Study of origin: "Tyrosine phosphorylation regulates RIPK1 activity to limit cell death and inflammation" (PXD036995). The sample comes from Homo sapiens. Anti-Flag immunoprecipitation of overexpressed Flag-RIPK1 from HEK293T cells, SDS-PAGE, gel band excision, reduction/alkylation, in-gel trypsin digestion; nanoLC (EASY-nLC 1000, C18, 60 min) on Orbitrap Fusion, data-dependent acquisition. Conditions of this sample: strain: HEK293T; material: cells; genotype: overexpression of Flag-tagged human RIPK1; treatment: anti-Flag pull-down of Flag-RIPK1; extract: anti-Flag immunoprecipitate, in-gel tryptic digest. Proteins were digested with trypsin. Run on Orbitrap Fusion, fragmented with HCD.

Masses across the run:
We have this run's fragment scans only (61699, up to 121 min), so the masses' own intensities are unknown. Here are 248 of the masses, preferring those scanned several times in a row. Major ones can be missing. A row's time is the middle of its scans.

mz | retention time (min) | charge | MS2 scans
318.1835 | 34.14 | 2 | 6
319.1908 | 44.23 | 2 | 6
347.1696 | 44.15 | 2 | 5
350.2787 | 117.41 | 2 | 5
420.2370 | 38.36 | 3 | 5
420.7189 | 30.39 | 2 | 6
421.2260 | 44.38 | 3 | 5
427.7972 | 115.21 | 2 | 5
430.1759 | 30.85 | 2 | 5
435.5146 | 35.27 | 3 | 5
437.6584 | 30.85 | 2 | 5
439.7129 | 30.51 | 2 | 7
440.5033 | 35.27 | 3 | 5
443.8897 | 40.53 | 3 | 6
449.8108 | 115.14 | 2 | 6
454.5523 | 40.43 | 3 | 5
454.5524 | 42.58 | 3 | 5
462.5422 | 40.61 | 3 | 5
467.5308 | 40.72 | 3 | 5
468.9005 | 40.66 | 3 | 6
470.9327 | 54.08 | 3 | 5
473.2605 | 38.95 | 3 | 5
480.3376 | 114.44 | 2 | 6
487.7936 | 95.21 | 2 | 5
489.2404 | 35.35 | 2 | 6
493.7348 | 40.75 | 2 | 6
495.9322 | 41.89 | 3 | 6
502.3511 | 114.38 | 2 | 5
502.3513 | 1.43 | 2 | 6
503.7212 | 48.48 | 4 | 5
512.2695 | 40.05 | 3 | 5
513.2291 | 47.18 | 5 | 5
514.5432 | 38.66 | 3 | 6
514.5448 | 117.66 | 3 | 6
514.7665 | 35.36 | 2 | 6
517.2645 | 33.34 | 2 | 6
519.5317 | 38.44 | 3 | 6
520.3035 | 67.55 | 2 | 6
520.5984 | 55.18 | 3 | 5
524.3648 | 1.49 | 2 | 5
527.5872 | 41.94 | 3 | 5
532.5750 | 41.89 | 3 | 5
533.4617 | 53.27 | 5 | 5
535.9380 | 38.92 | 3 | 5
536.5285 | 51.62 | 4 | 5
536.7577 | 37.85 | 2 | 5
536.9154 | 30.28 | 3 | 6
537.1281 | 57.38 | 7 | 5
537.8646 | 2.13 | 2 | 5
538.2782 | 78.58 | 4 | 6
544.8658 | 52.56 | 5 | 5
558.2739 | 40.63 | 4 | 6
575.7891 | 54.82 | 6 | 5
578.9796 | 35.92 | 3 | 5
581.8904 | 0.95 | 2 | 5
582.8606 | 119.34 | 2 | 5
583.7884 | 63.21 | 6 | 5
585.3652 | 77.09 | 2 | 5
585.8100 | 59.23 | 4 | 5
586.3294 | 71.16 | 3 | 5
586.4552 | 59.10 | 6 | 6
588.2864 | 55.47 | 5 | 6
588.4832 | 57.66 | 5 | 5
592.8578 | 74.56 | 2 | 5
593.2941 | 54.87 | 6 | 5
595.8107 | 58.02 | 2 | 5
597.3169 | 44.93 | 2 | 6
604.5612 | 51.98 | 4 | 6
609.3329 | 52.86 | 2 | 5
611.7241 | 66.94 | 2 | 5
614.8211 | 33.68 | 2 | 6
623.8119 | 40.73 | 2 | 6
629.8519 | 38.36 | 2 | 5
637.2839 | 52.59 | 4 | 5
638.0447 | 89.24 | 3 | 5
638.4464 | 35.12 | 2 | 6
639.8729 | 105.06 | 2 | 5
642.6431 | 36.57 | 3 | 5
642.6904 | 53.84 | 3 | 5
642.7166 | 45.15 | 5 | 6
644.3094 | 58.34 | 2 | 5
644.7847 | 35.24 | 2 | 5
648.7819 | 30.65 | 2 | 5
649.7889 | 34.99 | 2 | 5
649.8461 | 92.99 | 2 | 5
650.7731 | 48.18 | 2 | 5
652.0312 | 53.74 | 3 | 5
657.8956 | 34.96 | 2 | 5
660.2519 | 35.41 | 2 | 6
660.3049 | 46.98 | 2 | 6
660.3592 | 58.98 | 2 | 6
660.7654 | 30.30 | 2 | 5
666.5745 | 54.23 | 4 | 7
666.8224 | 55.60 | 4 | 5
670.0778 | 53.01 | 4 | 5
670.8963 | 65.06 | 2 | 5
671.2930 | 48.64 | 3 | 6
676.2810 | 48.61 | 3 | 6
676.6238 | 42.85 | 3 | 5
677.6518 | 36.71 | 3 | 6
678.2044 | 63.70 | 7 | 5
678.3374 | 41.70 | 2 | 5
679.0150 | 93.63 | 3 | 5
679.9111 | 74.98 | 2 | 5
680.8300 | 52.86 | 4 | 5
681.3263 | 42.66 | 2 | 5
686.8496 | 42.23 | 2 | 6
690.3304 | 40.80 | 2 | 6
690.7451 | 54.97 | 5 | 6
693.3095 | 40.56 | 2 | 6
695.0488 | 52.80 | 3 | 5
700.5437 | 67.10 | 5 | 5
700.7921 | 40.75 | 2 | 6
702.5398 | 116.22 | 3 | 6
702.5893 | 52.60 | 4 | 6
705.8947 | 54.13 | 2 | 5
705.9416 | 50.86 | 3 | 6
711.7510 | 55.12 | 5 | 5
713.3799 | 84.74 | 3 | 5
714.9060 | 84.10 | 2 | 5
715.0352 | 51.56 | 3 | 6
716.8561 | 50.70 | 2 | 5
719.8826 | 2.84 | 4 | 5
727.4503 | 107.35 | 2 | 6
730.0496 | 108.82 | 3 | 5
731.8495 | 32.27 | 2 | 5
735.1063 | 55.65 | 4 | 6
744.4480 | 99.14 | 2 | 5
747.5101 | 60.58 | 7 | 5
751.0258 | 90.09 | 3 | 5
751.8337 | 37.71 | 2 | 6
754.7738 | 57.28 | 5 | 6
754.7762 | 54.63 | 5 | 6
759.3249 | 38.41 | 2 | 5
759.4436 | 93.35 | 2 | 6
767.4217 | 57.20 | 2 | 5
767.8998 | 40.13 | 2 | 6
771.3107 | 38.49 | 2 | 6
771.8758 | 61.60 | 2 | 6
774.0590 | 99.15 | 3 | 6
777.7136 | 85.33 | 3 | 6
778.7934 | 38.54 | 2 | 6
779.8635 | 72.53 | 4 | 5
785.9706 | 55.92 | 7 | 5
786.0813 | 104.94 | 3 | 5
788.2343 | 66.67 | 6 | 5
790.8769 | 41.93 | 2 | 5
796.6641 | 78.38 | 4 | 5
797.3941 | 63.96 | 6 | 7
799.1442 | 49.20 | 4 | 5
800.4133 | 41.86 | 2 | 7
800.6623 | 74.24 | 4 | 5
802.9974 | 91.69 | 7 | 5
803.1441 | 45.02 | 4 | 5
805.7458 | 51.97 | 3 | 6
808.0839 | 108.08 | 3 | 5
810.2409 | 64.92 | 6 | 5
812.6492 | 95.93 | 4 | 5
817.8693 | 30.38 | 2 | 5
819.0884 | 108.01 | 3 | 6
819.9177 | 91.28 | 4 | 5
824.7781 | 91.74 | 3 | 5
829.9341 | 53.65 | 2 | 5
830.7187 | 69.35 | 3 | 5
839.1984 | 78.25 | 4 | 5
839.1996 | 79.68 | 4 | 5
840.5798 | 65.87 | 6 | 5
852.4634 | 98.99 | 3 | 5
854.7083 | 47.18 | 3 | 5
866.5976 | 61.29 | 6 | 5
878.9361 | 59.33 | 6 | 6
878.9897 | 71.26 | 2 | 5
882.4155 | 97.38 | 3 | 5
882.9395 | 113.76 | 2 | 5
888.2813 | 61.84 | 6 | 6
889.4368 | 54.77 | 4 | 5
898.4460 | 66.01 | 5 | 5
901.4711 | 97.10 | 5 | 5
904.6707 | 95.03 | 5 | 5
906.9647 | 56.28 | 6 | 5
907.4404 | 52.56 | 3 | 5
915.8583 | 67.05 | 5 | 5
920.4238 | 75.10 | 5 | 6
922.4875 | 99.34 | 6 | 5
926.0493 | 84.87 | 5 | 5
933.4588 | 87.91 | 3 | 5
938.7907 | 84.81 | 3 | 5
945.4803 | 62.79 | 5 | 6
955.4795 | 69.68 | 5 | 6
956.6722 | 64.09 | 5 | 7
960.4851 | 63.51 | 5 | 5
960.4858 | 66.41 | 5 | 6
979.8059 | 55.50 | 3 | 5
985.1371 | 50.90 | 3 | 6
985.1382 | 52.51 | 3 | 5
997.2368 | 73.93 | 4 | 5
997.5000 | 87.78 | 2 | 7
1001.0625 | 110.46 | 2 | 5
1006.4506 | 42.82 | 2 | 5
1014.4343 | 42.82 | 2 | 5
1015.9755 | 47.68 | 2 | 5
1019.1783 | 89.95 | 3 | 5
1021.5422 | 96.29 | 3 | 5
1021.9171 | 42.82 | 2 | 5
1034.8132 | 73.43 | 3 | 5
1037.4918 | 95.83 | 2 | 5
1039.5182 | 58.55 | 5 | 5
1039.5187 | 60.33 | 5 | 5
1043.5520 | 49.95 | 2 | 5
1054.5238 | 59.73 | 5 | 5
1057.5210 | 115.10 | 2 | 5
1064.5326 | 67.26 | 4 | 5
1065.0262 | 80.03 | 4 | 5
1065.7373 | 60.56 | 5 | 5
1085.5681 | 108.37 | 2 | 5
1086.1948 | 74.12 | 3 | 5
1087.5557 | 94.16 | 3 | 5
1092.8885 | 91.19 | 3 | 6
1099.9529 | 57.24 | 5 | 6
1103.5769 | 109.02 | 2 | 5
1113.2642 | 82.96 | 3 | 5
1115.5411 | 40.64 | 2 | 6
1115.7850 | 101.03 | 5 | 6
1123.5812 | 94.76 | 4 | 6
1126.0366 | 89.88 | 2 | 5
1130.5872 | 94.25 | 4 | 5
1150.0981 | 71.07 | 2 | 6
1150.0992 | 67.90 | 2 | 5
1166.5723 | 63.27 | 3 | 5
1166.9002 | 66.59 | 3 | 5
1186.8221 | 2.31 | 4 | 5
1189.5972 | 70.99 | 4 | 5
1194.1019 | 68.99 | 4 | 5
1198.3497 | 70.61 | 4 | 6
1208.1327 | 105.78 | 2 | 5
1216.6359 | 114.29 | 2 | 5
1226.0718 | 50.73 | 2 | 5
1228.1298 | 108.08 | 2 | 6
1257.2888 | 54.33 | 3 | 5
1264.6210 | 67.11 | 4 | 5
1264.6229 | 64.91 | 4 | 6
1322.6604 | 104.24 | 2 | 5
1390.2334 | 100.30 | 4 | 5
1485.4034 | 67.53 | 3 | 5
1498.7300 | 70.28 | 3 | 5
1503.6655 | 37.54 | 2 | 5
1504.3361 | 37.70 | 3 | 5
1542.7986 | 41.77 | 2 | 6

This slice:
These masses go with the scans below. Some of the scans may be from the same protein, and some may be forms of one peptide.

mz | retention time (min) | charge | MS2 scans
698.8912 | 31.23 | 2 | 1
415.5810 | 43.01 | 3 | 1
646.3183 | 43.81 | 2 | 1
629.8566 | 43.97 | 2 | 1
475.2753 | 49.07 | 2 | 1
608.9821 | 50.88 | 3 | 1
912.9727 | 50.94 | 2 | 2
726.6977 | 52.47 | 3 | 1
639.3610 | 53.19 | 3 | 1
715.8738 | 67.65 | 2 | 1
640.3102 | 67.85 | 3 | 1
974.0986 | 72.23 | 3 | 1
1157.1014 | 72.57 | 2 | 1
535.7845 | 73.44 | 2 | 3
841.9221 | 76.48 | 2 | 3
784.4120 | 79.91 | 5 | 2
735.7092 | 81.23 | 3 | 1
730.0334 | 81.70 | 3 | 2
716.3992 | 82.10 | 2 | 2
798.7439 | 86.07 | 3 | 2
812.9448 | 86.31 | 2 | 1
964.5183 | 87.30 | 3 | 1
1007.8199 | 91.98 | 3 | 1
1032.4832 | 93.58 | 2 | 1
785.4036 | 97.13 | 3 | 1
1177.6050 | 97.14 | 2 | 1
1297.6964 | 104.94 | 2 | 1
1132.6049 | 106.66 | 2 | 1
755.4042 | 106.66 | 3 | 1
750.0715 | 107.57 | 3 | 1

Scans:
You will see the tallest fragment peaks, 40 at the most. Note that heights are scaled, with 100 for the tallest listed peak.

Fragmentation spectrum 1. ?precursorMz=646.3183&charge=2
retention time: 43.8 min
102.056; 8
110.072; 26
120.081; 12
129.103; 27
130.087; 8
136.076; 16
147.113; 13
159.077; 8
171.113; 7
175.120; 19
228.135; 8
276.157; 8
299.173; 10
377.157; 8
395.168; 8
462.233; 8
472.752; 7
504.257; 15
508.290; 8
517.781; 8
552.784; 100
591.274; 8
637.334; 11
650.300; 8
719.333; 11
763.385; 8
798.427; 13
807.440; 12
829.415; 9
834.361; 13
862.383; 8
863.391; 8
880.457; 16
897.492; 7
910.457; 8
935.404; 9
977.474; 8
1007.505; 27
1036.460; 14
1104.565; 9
Top hit: GEPPFLASSEEK isolated at M+1, probability 0.99
Fragment assignments: 102.056 (E immonium), 120.081 (F immonium), 129.103 (y1-H2O), 130.087 (y1-NH3), 147.113 (y1), 159.077 (a2), 276.157 (y2), 504.257 (y9++), 552.784 (y10++), 650.300 (y6), 763.385 (y7), 910.457 (y8), 1007.505 (y9), 1104.565 (y10)

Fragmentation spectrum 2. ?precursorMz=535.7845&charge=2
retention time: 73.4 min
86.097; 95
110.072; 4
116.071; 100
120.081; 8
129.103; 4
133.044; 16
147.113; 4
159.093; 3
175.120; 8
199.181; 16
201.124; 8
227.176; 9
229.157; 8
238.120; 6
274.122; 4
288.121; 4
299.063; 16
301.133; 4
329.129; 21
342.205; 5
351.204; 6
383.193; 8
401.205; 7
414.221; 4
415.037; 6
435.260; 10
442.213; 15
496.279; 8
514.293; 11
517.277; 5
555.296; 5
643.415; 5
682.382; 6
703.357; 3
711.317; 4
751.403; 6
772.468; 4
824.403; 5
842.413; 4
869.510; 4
Top hit: ILDATPAC[+57.0215]LP, probability 0.99
Fragment assignments: 86.097 (L/I immonium), 116.071 (y1), 133.044 (C(cam) immonium), 199.181 (a2), 227.176 (b2), 229.157 (y2), 274.122 (int(C[+57.0215]L)), 288.121 (int(DAT)), 329.129 (int(PAC[+57.0215])), 342.205 (b3), 401.205 (int(LDAT)), 442.213 (y4-H2O), 496.279 (b5-H2O), 514.293 (b5), 682.382 (b7), 824.403 (b8-H2O), 842.413 (b8)

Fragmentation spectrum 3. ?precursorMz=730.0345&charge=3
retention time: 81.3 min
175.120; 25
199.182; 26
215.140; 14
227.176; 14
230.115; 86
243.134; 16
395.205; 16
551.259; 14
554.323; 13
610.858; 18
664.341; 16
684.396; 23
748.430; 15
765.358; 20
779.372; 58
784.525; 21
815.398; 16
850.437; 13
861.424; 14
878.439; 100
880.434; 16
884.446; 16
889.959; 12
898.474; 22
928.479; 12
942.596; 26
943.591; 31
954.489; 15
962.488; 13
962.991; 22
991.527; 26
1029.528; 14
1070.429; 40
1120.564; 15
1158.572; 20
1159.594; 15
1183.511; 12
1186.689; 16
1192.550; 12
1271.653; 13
Top hit: AGYAFEYLIETLNDSSHKK isolated at M+2, probability 0.90
Fragment assignments: 815.398 (y7), 928.479 (y8), 1029.528 (y9), 1158.572 (y10), 1271.653 (y11)

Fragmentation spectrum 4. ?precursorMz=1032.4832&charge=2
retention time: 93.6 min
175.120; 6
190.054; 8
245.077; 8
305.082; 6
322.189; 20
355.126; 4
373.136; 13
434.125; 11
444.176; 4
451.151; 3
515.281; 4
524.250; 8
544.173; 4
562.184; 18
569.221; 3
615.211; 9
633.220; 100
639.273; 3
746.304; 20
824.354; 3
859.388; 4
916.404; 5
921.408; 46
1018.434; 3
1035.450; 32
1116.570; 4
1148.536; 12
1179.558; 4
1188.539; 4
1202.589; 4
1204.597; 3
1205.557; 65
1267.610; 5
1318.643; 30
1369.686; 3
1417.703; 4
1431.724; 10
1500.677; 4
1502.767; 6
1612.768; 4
Top hit: [+42.0106]-M[+15.9949]DEQALLGLNPNADSDFR, probability 0.99
Fragment assignments: 175.120 (y1), 190.054 (b1), 245.077 (int(DE)), 305.082 (b2), 322.189 (y2), 355.126 (int(DEQ-H2O)), 373.136 (int(DEQ)), 434.125 (b3), 444.176 (int(DEQA)), 524.250 (y4), 544.173 (b4-H2O), 562.184 (b4), 569.221 (b5-CH4SO), 615.211 (b5-H2O), 633.220 (b5), 639.273 (y5), 746.304 (b6), 824.354 (y7), 859.388 (b7), 916.404 (b8), 921.408 (y8), 1018.434 (y9-NH3), 1035.450 (y9), 1148.536 (y10), 1188.539 (y11-NH3), 1205.557 (y11), 1318.643 (y12), 1431.724 (y13), 1502.767 (y14)

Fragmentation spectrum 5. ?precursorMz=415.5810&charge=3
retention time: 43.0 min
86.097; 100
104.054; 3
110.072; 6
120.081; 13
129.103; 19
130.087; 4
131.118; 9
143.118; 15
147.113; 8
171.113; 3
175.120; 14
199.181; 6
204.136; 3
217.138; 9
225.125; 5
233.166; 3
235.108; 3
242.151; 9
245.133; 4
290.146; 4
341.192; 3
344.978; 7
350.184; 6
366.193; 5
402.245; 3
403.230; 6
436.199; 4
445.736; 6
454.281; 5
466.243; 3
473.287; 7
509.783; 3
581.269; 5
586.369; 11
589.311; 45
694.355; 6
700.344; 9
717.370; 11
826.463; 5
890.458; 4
Top hit: LLKPGGMM[+15.9949]LLR, probability 0.50; LLKPGGM[+15.9949]MLLR, probability 0.40
Too few site-determining ions to place the modification firmly.
Fragment assignments (best match): 86.097 (L/I immonium), 104.054 (M immonium), 175.120 (y1), 199.181 (a2), 445.736 (y8++), 509.783 (y9++), 826.463 (y8-CH4SO), 890.458 (y8)

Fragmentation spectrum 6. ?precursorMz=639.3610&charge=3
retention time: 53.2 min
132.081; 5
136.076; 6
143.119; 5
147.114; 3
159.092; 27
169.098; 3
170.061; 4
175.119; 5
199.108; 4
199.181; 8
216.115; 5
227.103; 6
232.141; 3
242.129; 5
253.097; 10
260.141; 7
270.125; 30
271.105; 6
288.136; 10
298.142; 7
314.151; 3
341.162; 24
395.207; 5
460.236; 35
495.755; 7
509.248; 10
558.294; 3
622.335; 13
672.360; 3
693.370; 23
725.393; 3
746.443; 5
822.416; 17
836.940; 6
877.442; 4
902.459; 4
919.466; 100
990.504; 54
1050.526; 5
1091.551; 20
Top hit: LLQEAHDLHLSSLQLAK, probability 0.60
Fragment assignments: 147.114 (y1), 199.181 (a2), 746.443 (y7), 836.940 (y15-NH3++), 902.459 (b8-H2O)
Probably mixed in: WTAPEALNYGR/2 at m/z 639.32, with 175.119 (y1), 232.141 (y2), 288.136 (b2), 395.207 (y3), 509.248 (y4), 622.335 (y5), 693.370 (y6), 822.416 (y7), 919.466 (y8), 990.504 (y9), 1091.551 (y10)

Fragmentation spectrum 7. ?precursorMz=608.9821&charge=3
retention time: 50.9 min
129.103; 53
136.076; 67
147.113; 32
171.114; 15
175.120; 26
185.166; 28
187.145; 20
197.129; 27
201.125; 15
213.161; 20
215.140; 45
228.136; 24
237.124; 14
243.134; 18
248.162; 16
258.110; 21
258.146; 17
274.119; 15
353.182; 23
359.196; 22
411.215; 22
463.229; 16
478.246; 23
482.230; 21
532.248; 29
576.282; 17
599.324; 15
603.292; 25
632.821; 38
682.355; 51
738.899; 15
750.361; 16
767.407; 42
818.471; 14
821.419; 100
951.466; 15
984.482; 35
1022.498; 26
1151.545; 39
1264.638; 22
Top hit: GSFGIVIEATDKETETK, probability 0.99
Fragment assignments: 129.103 (y1-H2O), 147.113 (y1), 248.162 (y2), 274.119 (b3-H2O), 359.196 (y3-H2O), 478.246 (y4), 576.282 (y10++), 632.821 (y11++), 682.355 (y12++), 738.899 (y13++), 767.407 (y14++), 951.466 (y8), 1022.498 (y9), 1151.545 (y10), 1264.638 (y11)

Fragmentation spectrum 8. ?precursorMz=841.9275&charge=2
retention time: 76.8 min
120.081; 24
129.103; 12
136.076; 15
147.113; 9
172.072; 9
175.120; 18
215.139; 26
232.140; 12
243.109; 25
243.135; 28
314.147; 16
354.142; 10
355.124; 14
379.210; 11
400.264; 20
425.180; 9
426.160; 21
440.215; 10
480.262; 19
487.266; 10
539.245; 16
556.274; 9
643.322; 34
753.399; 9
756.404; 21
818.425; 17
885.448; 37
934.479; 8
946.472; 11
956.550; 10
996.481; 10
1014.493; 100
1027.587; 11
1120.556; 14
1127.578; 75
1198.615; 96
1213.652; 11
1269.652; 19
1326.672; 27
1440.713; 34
Top hit: IENGAAIEEIYTFGR, probability 0.99
Fragment assignments: 120.081 (F immonium), 136.076 (Y immonium), 172.072 (int(NG)), 175.120 (y1), 215.139 (a2), 232.140 (y2), 243.109 (int(NGA)), 243.135 (b2), 314.147 (int(NGAA)), 379.210 (y3), 480.262 (y4), 539.245 (b6-NH3), 556.274 (b6), 643.322 (y5), 756.404 (y6), 885.448 (y7), 996.481 (y8-H2O), 1014.493 (y8), 1127.578 (y9), 1198.615 (y10), 1269.652 (y11), 1326.672 (y12), 1440.713 (y13)

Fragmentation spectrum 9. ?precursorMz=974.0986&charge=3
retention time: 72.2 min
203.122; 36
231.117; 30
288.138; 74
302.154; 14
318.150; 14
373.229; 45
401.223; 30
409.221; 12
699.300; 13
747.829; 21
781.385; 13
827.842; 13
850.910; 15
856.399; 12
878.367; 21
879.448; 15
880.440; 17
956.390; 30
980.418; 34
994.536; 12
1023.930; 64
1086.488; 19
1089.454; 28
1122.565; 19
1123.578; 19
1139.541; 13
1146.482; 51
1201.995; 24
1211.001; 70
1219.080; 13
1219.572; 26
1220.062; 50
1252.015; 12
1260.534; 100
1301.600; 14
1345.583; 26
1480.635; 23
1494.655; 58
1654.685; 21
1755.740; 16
Top hit: VMGIVENMSGFTC[+57.0215]PHC[+71.0371]TEC[+57.0215]TSVFSR, probability 0.75
Fragment assignments: 203.122 (a2), 231.117 (b2), 288.138 (b3), 302.154 (int(MGI)), 373.229 (a4), 401.223 (b4), 409.221 (y3), 699.300 (y11++), 747.829 (y12++), 827.842 (y13++), 856.399 (y7), 878.367 (y14++), 980.418 (y16++), 1023.930 (y17++), 1086.488 (y9), 1089.454 (y18++), 1146.482 (y19++), 1201.995 (y20-H2O++), 1211.001 (y20++), 1252.015 (y21-NH3++), 1260.534 (y10), 1345.583 (y23++), 1494.655 (y12), 1654.685 (y13), 1755.740 (y14)

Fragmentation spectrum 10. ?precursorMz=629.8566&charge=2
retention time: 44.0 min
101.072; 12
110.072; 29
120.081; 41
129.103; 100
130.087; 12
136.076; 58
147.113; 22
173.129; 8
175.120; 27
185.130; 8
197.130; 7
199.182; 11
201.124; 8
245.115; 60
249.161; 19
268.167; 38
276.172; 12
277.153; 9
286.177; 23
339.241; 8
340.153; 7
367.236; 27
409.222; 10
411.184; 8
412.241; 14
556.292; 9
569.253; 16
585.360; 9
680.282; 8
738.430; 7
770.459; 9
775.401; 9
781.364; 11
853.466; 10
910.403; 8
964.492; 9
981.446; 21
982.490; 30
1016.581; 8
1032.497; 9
Top hit: KNTLLQDLADK, probability 0.60
Fragment assignments: 101.072 (Q immonium), 129.103 (y1-H2O), 130.087 (y1-NH3), 147.113 (y1), 245.115 (y2-NH3), 1016.581 (y9)

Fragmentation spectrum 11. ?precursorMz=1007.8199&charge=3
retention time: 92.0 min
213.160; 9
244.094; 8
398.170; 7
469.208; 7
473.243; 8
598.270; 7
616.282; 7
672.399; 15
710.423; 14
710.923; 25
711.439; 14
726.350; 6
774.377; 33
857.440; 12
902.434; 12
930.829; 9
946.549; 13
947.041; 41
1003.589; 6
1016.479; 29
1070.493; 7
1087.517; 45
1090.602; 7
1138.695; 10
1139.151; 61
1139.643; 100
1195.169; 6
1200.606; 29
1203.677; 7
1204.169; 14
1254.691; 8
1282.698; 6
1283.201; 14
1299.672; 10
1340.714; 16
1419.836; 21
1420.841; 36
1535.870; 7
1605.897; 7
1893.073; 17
Top hit: SYFAFLQTVTGSGM[+15.9949]SEVIANQGAENVER, probability 0.90
Fragment assignments: 398.170 (b3), 469.208 (b4), 598.270 (b5-H2O), 616.282 (b5), 774.377 (y7), 902.434 (y8), 1016.479 (y9), 1070.493 (y10-NH3), 1087.517 (y10), 1200.606 (y11), 1299.672 (y12)

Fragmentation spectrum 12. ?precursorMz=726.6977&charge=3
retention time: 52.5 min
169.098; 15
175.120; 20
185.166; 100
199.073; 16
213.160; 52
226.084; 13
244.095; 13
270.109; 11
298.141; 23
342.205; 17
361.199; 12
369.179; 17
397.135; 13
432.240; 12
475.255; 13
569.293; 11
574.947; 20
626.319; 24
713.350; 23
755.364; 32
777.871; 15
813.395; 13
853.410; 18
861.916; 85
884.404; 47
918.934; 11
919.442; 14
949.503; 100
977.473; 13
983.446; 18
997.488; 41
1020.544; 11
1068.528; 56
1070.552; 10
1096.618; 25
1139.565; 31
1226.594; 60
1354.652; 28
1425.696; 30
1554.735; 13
Top hit: VIENPAEAQSAALEEGHAWR, probability 0.99
Fragment assignments: 169.098 (int(PA)), 175.120 (y1), 185.166 (a2), 213.160 (b2), 226.084 (int(EN-H2O)), 244.095 (int(EN)), 298.141 (int(PAE)), 342.205 (b3), 361.199 (y2), 369.179 (y6-H2O++), 432.240 (y3), 569.293 (y4), 626.319 (y5), 713.350 (y13++), 755.364 (y6), 777.871 (y14++), 813.395 (y15++), 853.410 (y16-NH3++), 861.916 (y16++), 884.404 (y7), 918.934 (y17++), 919.442 (y17++ isotope), 997.488 (y8), 1068.528 (y9), 1139.565 (y10), 1226.594 (y11), 1354.652 (y12), 1425.696 (y13), 1554.735 (y14)

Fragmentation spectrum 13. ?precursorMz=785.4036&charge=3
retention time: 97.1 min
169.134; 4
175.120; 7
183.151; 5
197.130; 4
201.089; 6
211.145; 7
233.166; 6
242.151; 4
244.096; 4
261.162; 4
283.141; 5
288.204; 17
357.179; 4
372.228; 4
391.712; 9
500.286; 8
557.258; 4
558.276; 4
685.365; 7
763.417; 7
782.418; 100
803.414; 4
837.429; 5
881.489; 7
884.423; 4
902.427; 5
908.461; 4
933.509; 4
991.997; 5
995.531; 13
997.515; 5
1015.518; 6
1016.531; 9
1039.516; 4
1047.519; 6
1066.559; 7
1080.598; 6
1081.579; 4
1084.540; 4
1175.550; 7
Top hit: EALQDPFTLC[+57.0215]LANVPGQPDLR, probability 0.99
Fragment assignments: 169.134 (int(VP-CO)), 175.120 (y1), 197.130 (int(VP)), 201.089 (b2), 242.151 (int(LQ)), 244.096 (int(QD)), 283.141 (int(PGQ)), 288.204 (y2), 357.179 (int(LQD)), 391.712 (y7++), 500.286 (y4), 557.258 (b5), 685.365 (y6), 782.418 (y7), 881.489 (y8), 884.423 (b8-H2O), 902.427 (b8), 995.531 (y9), 997.515 (b9-H2O), 1015.518 (b9), 1066.559 (y10), 1175.550 (b10)

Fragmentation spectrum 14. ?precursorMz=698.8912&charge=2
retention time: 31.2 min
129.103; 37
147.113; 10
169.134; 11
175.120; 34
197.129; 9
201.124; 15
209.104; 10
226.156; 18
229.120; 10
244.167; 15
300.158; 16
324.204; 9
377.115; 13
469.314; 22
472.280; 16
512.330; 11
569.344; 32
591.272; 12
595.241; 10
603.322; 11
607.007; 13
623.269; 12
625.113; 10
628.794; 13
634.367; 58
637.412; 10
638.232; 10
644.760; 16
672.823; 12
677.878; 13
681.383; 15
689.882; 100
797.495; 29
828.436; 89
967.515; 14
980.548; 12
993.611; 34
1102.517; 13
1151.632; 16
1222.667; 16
Top hit: EVALRPQSVGGGAR, probability 0.99
Fragment assignments: 175.120 (y1), 201.124 (a2), 229.120 (b2), 300.158 (b3), 569.344 (b5), 603.322 (y7), 634.367 (y13++), 689.882 (p-H2O++), 828.436 (y9), 967.515 (y10-NH3), 980.548 (b9), 1151.632 (b12), 1222.667 (b13)

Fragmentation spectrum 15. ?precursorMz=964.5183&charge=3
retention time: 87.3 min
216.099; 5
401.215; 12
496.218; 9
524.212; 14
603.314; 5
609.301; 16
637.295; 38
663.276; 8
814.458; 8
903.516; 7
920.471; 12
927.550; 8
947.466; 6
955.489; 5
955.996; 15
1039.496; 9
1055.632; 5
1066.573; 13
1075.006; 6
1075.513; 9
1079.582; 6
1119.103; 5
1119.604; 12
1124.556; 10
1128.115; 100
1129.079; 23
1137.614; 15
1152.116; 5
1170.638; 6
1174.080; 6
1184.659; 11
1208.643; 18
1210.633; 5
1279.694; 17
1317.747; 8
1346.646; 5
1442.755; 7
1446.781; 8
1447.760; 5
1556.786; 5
Top hit: GEEAHLPPVSDLTVEFDKLNLQNIGR, probability 0.90
Fragment assignments: 496.218 (a5), 524.212 (b5), 609.301 (a6), 637.295 (b6), 814.458 (y7), 927.550 (y8), 1055.632 (y9), 1079.582 (y19++), 1119.103 (y20-H2O++), 1119.604 (y20-NH3++), 1128.115 (y20++), 1170.638 (y10), 1184.659 (y21++), 1279.694 (y23-H2O++), 1317.747 (y11), 1346.646 (b13), 1446.781 (y12), 1556.786 (b15-H2O)
Probably mixed in: VGLTNYAAAYC[+57.0215]TGLLLAR/2 at m/z 964.01, with 903.516 (y8), 1066.573 (y9), 1137.614 (y10), 1208.643 (y11), 1442.755 (y13)

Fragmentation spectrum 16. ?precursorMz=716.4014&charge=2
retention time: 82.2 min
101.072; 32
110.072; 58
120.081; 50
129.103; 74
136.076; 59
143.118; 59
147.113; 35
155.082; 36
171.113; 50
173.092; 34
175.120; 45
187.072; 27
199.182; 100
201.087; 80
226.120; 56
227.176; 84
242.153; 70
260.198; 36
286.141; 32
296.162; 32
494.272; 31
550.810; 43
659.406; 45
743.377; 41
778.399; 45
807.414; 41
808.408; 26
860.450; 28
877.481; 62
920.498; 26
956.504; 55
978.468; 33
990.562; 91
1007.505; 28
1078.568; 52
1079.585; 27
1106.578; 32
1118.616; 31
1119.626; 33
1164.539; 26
Top hit: LAEQIATLC[+57.0215]ATLK, probability 0.90
Fragment assignments: 101.072 (Q immonium), 129.103 (y1-H2O), 147.113 (y1), 260.198 (y2), 296.162 (b3-H2O), 550.810 (y10-H2O++), 860.450 (y8-NH3), 877.481 (y8), 990.562 (y9), 1118.616 (y10), 1119.626 (y10 isotope)

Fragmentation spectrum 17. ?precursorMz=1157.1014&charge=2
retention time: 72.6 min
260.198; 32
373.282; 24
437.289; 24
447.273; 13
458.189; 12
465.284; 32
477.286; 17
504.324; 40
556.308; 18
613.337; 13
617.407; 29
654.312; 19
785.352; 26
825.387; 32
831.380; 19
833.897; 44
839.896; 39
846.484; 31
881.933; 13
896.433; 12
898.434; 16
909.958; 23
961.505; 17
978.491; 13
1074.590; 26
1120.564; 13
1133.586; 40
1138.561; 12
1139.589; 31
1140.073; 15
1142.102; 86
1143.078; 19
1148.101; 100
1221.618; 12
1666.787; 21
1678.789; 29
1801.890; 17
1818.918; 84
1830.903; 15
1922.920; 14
Top hit: no reliable match

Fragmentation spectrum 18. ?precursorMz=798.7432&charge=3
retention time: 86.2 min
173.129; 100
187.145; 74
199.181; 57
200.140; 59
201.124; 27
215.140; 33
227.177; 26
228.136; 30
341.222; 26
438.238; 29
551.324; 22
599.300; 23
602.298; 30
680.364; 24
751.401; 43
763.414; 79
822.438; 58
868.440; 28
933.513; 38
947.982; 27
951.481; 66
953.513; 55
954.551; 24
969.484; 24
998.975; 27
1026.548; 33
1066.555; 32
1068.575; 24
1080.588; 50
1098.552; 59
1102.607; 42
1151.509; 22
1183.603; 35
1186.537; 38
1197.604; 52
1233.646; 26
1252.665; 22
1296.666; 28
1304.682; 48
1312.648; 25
Top hit: TIHFPSGQTLDVFEAAELYQK, probability 0.99
Fragment assignments: 187.145 (a2), 215.140 (b2), 438.238 (y3), 551.324 (y4), 599.300 (b11++), 680.364 (y5), 751.401 (y6), 822.438 (y7), 868.440 (b8), 951.481 (y8), 969.484 (b9), 1098.552 (y9), 1197.604 (b11), 1296.666 (b12), 1312.648 (y11)

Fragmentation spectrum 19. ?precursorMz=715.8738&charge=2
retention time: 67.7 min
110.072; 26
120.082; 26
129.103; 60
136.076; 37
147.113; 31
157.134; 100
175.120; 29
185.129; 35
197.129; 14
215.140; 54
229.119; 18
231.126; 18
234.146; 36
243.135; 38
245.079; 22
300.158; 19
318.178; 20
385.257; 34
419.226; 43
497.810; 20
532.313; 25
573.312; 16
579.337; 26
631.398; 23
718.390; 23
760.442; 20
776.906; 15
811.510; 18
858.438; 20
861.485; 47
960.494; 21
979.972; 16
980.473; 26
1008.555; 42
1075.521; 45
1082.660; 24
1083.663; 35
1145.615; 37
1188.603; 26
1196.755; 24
Top hit: ELLDNQWLTGNK, probability 0.99
Fragment assignments: 129.103 (y1-H2O), 147.113 (y1), 215.140 (a2), 243.135 (b2), 318.178 (y3), 419.226 (y4), 532.313 (y5), 718.390 (y6), 960.494 (y8), 1075.521 (y9), 1188.603 (y10)
Probably mixed in: ALDEYYDKHFTEFVPLR/3 at m/z 715.02, with 175.120 (y1), 185.129 (b2), 300.158 (b3), 385.257 (y3), 631.398 (y5), 760.442 (y6), 861.485 (y7), 1008.555 (y8), 1145.615 (y9)

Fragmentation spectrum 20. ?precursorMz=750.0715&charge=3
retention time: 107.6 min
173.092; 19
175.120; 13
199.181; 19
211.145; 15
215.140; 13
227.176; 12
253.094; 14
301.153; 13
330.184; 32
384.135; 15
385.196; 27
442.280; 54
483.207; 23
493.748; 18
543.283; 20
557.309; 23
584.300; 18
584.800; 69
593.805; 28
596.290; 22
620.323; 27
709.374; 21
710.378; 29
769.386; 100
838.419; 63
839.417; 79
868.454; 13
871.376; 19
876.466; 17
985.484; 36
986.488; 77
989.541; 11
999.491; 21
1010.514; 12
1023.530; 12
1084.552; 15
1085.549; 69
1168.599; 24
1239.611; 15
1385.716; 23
Top hit: LLPFTFVGNLFMVPDDPLGR, probability 0.90
Fragment assignments: 175.120 (y1), 199.181 (a2), 227.176 (b2), 385.196 (y7++), 442.280 (y4), 557.309 (y5), 769.386 (y7), 868.454 (y8), 989.541 (b9), 999.491 (y9)

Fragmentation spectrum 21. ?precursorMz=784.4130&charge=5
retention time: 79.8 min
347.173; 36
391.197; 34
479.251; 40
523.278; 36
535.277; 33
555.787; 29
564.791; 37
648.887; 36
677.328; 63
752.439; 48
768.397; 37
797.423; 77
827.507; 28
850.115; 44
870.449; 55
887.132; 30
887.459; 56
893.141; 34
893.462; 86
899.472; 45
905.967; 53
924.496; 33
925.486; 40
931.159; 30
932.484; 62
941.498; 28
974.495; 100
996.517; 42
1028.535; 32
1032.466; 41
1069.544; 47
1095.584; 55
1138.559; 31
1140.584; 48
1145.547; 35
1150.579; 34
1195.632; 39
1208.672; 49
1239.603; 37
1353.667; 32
Top hit: DAIKPNLM[+15.9949]QTLEGTPVFVHAGPFANIAHGNSSIIADR, probability 0.90
Fragment assignments: 535.277 (y10++), 555.787 (b10-H2O++), 564.791 (b10++), 752.439 (b7), 797.423 (y23+++), 850.115 (y25+++), 870.449 (y17++), 899.472 (b8), 905.967 (y18++), 932.484 (y9), 974.495 (y19++), 1069.544 (y10), 1140.584 (y11), 1195.632 (y23++), 1353.667 (b12-NH3)

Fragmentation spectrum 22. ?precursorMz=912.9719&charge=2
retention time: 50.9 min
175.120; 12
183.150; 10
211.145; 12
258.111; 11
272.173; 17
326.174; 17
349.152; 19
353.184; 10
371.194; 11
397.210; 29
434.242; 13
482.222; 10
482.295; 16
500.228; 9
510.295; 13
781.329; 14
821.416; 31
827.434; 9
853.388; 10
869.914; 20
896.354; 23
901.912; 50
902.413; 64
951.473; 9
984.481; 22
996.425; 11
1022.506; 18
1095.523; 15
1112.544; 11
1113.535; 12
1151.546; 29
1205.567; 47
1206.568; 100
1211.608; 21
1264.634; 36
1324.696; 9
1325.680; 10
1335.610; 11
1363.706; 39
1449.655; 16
Same neutral mass as scan 7, at another charge and at about the same time. The peaks in common include that scan's y8, y9, y10 and y11.
Top hit: GSFGIVIEATDKETETK, probability 0.90
Fragment assignments: 349.152 (b4), 951.473 (y8), 1022.506 (y9), 1151.546 (y10), 1264.634 (y11), 1363.706 (y12)

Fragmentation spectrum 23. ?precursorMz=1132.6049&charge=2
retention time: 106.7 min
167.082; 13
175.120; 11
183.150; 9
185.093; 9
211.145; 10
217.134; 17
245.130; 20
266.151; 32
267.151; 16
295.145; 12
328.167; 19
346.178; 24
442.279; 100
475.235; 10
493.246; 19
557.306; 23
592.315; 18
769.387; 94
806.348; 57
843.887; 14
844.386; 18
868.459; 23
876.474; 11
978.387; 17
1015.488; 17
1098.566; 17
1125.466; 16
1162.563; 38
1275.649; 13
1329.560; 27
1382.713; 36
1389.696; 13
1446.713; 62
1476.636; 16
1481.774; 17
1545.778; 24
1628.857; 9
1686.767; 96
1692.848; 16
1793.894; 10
Relative to scan 20, the neutral mass is about 16.00 Da heavier. Shared peaks include scan 20's y1, y4, y5, y7 and y8. Moved by the same mass: that scan's y9 to 1015.488.
Top hit: LLPFTFVGNLFM[+15.9949]VPDDPLGR, probability 0.99
Fragment assignments: 175.120 (y1), 183.150 (int(LP-CO)), 211.145 (int(LP)), 217.134 (int(PF-CO)), 245.130 (int(PF)), 328.167 (int(PFT-H2O)), 346.178 (int(PFT)), 442.279 (y4), 493.246 (int(PFTF)), 557.306 (y5), 592.315 (int(PFTFV)), 769.387 (y7), 868.459 (y8), 1015.488 (y9), 1098.566 (y10-CH4SO), 1162.563 (y10), 1275.649 (y11), 1382.713 (y13-CH4SO), 1389.696 (y12), 1446.713 (y13), 1481.774 (y14-CH4SO), 1545.778 (y14), 1628.857 (y15-CH4SO), 1692.848 (y15), 1793.894 (y16)

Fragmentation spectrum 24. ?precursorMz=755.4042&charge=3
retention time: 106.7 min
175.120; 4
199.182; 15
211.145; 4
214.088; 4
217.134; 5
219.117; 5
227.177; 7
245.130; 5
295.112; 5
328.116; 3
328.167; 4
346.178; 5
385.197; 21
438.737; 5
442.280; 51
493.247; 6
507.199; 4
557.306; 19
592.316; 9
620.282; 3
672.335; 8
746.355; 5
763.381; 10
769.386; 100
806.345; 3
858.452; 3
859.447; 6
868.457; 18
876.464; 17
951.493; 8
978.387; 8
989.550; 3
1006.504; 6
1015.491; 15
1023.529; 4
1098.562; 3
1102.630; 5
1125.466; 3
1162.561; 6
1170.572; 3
Same neutral mass as scan 23, in a different charge state and at about the same time. The peaks in common include scan 23's y1, y4, y5, y7, y8, y9 and y10.
Top hit: LLPFTFVGNLFM[+15.9949]VPDDPLGR, probability 0.99
Fragment assignments: 175.120 (y1), 199.182 (a2), 211.145 (int(LP)), 217.134 (int(PF-CO)), 227.177 (b2), 245.130 (int(PF)), 295.112 (int(FM[+15.9949])), 328.116 (int(PDD)), 328.167 (int(PFT-H2O)), 346.178 (int(PFT)), 385.197 (y7++), 442.280 (y4), 493.247 (int(PFTF)), 557.306 (y5), 592.316 (int(PFTFV)), 672.335 (y6), 769.386 (y7), 868.457 (y8), 951.493 (y9-CH4SO), 989.550 (b9), 1015.491 (y9), 1098.562 (y10-CH4SO), 1102.630 (b10), 1162.561 (y10)

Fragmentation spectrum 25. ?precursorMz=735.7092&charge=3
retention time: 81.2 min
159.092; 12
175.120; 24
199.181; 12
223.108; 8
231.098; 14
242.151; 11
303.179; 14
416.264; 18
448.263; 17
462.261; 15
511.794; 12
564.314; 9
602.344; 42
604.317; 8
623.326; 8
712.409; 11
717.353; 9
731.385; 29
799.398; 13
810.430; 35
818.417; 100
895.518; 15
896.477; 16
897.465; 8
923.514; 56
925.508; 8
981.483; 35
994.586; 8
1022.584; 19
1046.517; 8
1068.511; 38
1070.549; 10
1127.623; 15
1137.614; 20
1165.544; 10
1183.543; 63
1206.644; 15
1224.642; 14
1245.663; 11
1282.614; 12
Top hit: LQERPWLVDSYSEWLQR, probability 0.99
Fragment assignments: 159.092 (W immonium), 175.120 (y1), 242.151 (b2), 303.179 (y2), 416.264 (y3), 462.261 (b7++), 511.794 (b8++), 602.344 (y4), 604.317 (b10-NH3++), 731.385 (y5), 810.430 (b6), 818.417 (y6), 895.518 (a7), 923.514 (b7), 981.483 (y7), 994.586 (a8), 1022.584 (b8), 1046.517 (y16++), 1068.511 (y8), 1137.614 (b9), 1165.544 (y9-H2O), 1183.543 (y9), 1224.642 (b10), 1282.614 (y10)

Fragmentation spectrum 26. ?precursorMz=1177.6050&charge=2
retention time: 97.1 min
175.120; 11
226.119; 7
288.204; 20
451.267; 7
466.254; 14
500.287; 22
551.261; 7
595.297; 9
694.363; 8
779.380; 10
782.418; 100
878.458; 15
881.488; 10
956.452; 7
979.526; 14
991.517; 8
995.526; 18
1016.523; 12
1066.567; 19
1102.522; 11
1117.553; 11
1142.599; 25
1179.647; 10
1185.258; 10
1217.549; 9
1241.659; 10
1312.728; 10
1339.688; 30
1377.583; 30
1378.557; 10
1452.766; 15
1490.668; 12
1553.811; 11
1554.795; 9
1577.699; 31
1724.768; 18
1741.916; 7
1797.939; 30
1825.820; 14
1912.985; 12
Same neutral mass as scan 13, at another charge and at about the same time. Shared peaks include scan 13's y1, y2, y4, y7, y8, y9 and y10.
Top hit: EALQDPFTLC[+57.0215]LANVPGQPDLR, probability 0.99
Fragment assignments: 175.120 (y1), 226.119 (int(QP)), 288.204 (y2), 500.287 (y4), 782.418 (y7), 881.488 (y8), 995.526 (y9), 1066.567 (y10), 1179.647 (y11), 1339.688 (y12), 1452.766 (y13), 1553.811 (y14), 1797.939 (y16)
Probably mixed in: VLGPYTFSIC[+57.0215]DTSNFSDYIR/2 at m/z 1178.06, with 451.267 (y3), 1102.522 (y9), 1217.549 (y10), 1377.583 (y11), 1490.668 (y12), 1577.699 (y13), 1724.768 (y14), 1825.820 (y15)

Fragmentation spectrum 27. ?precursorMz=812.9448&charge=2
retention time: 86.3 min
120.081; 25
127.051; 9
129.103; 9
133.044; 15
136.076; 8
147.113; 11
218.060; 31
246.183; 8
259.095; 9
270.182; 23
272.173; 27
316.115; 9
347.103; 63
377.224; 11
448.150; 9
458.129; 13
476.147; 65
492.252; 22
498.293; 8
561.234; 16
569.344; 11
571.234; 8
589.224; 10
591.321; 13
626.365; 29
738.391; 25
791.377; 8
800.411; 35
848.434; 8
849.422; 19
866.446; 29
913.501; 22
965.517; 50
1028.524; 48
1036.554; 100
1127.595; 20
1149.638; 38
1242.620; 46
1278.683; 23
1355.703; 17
Top hit: VGILDVDLC[+71.0371]GPSIPR, probability 0.90
Fragment assignments: 129.103 (a2), 270.182 (b3), 272.173 (y2), 498.293 (b5), 569.344 (y5), 626.365 (y6), 800.411 (y7), 913.501 (y8), 1028.524 (y9), 1127.595 (y10), 1242.620 (y11), 1355.703 (y12)

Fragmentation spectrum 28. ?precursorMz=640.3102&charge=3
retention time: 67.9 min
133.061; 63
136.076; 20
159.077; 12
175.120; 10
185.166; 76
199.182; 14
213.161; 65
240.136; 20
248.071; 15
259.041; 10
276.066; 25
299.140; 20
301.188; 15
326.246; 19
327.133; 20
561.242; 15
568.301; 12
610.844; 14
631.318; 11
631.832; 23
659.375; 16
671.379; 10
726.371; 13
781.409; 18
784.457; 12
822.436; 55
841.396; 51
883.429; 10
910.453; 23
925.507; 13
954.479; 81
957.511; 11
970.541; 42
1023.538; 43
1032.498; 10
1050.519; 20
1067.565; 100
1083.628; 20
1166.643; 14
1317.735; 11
Top hit: DC[+57.0215]PDNPHIWLQLEGPK, probability 0.99
Fragment assignments: 248.071 (a2), 276.066 (b2), 301.188 (y3), 327.133 (int(PDN)), 561.242 (int(PDNPH)), 610.844 (y10++), 659.375 (y11++), 671.379 (y6), 784.457 (y7), 822.436 (y14++), 970.541 (y8), 1083.628 (y9), 1317.735 (y11)
Probably mixed in: IVLLDSSLEYK/2 at m/z 640.37, with 213.161 (b2), 326.246 (b3), 726.371 (y6), 841.396 (y7), 954.479 (y8), 1067.565 (y9), 1166.643 (y10)

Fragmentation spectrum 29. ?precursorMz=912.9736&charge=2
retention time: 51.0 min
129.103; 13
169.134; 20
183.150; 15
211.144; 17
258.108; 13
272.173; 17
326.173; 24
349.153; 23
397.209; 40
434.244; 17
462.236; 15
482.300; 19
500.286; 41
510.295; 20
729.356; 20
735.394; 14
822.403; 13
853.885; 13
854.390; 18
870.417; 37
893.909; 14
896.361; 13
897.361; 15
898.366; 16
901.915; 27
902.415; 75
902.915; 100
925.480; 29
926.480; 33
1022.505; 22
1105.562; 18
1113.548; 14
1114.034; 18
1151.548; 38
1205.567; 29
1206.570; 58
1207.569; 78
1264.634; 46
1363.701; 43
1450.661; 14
Same precursor as scan 22 and at about the same time. Shared peaks include scan 22's b4, y9, y10, y11 and y12.
Top hit: GSFGIVIEATDKETETK, probability 0.90
Fragment assignments: 129.103 (y1-H2O), 349.153 (b4), 434.244 (a5), 462.236 (b5), 735.394 (y6), 1022.505 (y9), 1151.548 (y10), 1264.634 (y11), 1363.701 (y12)
Probably mixed in: EGAAPGAARPTAPNAQTPSHLGATLPVGQPVGGDPEVR/4 at m/z 911.72, with 258.108 (b3), 500.286 (y4), 729.356 (y7), 925.480 (y9)

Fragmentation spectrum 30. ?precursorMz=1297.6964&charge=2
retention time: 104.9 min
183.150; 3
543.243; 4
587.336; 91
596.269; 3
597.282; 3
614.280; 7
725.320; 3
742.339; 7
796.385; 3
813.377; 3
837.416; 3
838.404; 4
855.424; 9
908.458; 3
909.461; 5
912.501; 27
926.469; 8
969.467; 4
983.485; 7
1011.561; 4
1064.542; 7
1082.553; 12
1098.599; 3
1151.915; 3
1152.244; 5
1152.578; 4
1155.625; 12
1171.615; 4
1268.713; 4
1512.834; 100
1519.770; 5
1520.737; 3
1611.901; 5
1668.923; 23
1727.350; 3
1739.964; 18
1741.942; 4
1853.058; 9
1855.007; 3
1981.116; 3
Top hit: GGGEELAQLAGVPFLGSVPLDPALMR, probability 0.99
Fragment assignments: 543.243 (b6), 587.336 (y5), 596.269 (b7-H2O), 614.280 (b7), 725.320 (b8-NH3), 742.339 (b8), 837.416 (b9-H2O), 838.404 (b9-NH3), 855.424 (b9), 908.458 (b10-H2O), 912.501 (y8), 926.469 (b10), 983.485 (b11), 1011.561 (y9), 1064.542 (b12-H2O), 1082.553 (b12), 1098.599 (y10), 1155.625 (y11), 1268.713 (y12), 1512.834 (y14), 1611.901 (y15), 1668.923 (y16), 1739.964 (y17), 1853.058 (y18), 1981.116 (y19)

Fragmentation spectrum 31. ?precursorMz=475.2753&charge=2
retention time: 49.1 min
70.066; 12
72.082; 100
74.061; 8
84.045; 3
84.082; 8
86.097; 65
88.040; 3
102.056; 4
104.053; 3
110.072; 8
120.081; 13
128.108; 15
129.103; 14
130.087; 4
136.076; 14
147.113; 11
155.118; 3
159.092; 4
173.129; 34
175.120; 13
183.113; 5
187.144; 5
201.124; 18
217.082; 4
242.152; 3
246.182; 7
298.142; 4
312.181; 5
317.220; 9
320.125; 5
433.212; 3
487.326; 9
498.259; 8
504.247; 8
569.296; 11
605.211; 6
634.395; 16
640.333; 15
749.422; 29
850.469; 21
Top hit: VTDFGLAVK, probability 0.99
Fragment assignments: 72.082 (V immonium), 74.061 (T immonium), 84.082 (K-NH3 immonium), 86.097 (L/I immonium), 88.040 (D immonium), 120.081 (F immonium), 129.103 (y1-H2O), 130.087 (y1-NH3), 147.113 (y1), 173.129 (a2), 183.113 (b2-H2O), 201.124 (b2), 217.082 (int(TD)), 242.152 (int(GLA)), 246.182 (y2), 298.142 (b3-H2O), 317.220 (y3), 320.125 (int(DFG)), 433.212 (int(DFGL)), 487.326 (y5), 634.395 (y6), 749.422 (y7), 850.469 (y8)

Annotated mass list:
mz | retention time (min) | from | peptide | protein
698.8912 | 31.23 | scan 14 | EVALRPQSVGGGAR | KHNYN
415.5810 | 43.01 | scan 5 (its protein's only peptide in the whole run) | LLKPGGMM[+15.9949]LLR (site uncertain) | METTL2A (rests on one peptide)
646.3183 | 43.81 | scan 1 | GEPPFLASSEEK isolated at M+1 | STK33
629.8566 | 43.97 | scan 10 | KNTLLQDLADK (uncertain) | RNF135, if the peptide is right
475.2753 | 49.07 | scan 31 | VTDFGLAVK | STK33
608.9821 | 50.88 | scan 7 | GSFGIVIEATDKETETK | STK33
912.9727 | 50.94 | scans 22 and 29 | GSFGIVIEATDKETETK | STK33
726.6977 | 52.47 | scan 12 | VIENPAEAQSAALEEGHAWR | GRB10
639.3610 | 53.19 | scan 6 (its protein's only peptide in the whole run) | LLQEAHDLHLSSLQLAK (uncertain) | APPBP2, if the peptide is right (rests on one peptide)
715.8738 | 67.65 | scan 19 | ELLDNQWLTGNK | STK33
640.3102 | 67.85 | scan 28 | DC[+57.0215]PDNPHIWLQLEGPK | KHNYN
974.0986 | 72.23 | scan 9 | VMGIVENMSGFTC[+57.0215]PHC[+71.0371]TEC[+57.0215]TSVFSR (uncertain) | NUBP2, if the peptide is right
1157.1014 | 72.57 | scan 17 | unassigned | -
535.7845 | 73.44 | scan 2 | ILDATPAC[+57.0215]LP | NUBP2
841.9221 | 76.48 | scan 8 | IENGAAIEEIYTFGR | STK33
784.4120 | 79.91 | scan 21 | DAIKPNLM[+15.9949]QTLEGTPVFVHAGPFANIAHGNSSIIADR | MTHFD1
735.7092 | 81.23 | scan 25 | LQERPWLVDSYSEWLQR | PANK4
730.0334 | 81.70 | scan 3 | AGYAFEYLIETLNDSSHKK isolated at M+2 | IREB2
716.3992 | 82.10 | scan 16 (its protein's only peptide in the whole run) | LAEQIATLC[+57.0215]ATLK | STXBP1 (rests on one peptide)
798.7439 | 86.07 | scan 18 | TIHFPSGQTLDVFEAAELYQK | IREB2
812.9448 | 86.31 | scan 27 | VGILDVDLC[+71.0371]GPSIPR | NUBP2
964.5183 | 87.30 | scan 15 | GEEAHLPPVSDLTVEFDKLNLQNIGR | ANKLE2
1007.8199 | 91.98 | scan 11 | SYFAFLQTVTGSGM[+15.9949]SEVIANQGAENVER | XPOT
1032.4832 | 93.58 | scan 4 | [+42.0106]-M[+15.9949]DEQALLGLNPNADSDFR | XPOT
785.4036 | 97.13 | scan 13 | EALQDPFTLC[+57.0215]LANVPGQPDLR | KHNYN
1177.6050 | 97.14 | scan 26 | EALQDPFTLC[+57.0215]LANVPGQPDLR | KHNYN
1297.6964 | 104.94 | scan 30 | GGGEELAQLAGVPFLGSVPLDPALMR | NUBP2
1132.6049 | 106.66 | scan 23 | LLPFTFVGNLFM[+15.9949]VPDDPLGR | KHNYN
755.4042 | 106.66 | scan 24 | LLPFTFVGNLFM[+15.9949]VPDDPLGR | KHNYN
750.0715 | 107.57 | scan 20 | LLPFTFVGNLFMVPDDPLGR | KHNYN

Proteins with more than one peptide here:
- Scans 1, 7, 8, 19, 22, 29 and 31: 5 peptides of Serine/threonine-protein kinase 33 (STK33, Q9BYT3). These scans cover residues 106-120, 125-141, 263-271, 319-330 and 374-385 of its 514 residues.
- Scans 2, 27 and 30: 3 peptides of Cytosolic Fe-S cluster assembly factor NUBP2 (NUBP2, Q9Y5Y2). These scans cover residues 46-60, 209-234 and 262-271 of its 271 residues. Scan 9 may belong here too.
- Scans 3 and 18: 2 peptides of Iron-responsive element-binding protein 2 (IREB2, P48200). These scans cover residues 6-24 and 816-836 of its 963 residues.
- Scans 4 and 11: 2 peptides of Exportin-T (XPOT, O43592). These scans cover residues 1-18 and 797-824 of its 962 residues.
- Scans 13, 14, 20, 23, 24, 26 and 28: 4 peptides of Protein KHNYN (KHNYN, O15037). These scans cover residues 45-60, 284-297, 418-438 and 563-582 of its 678 residues.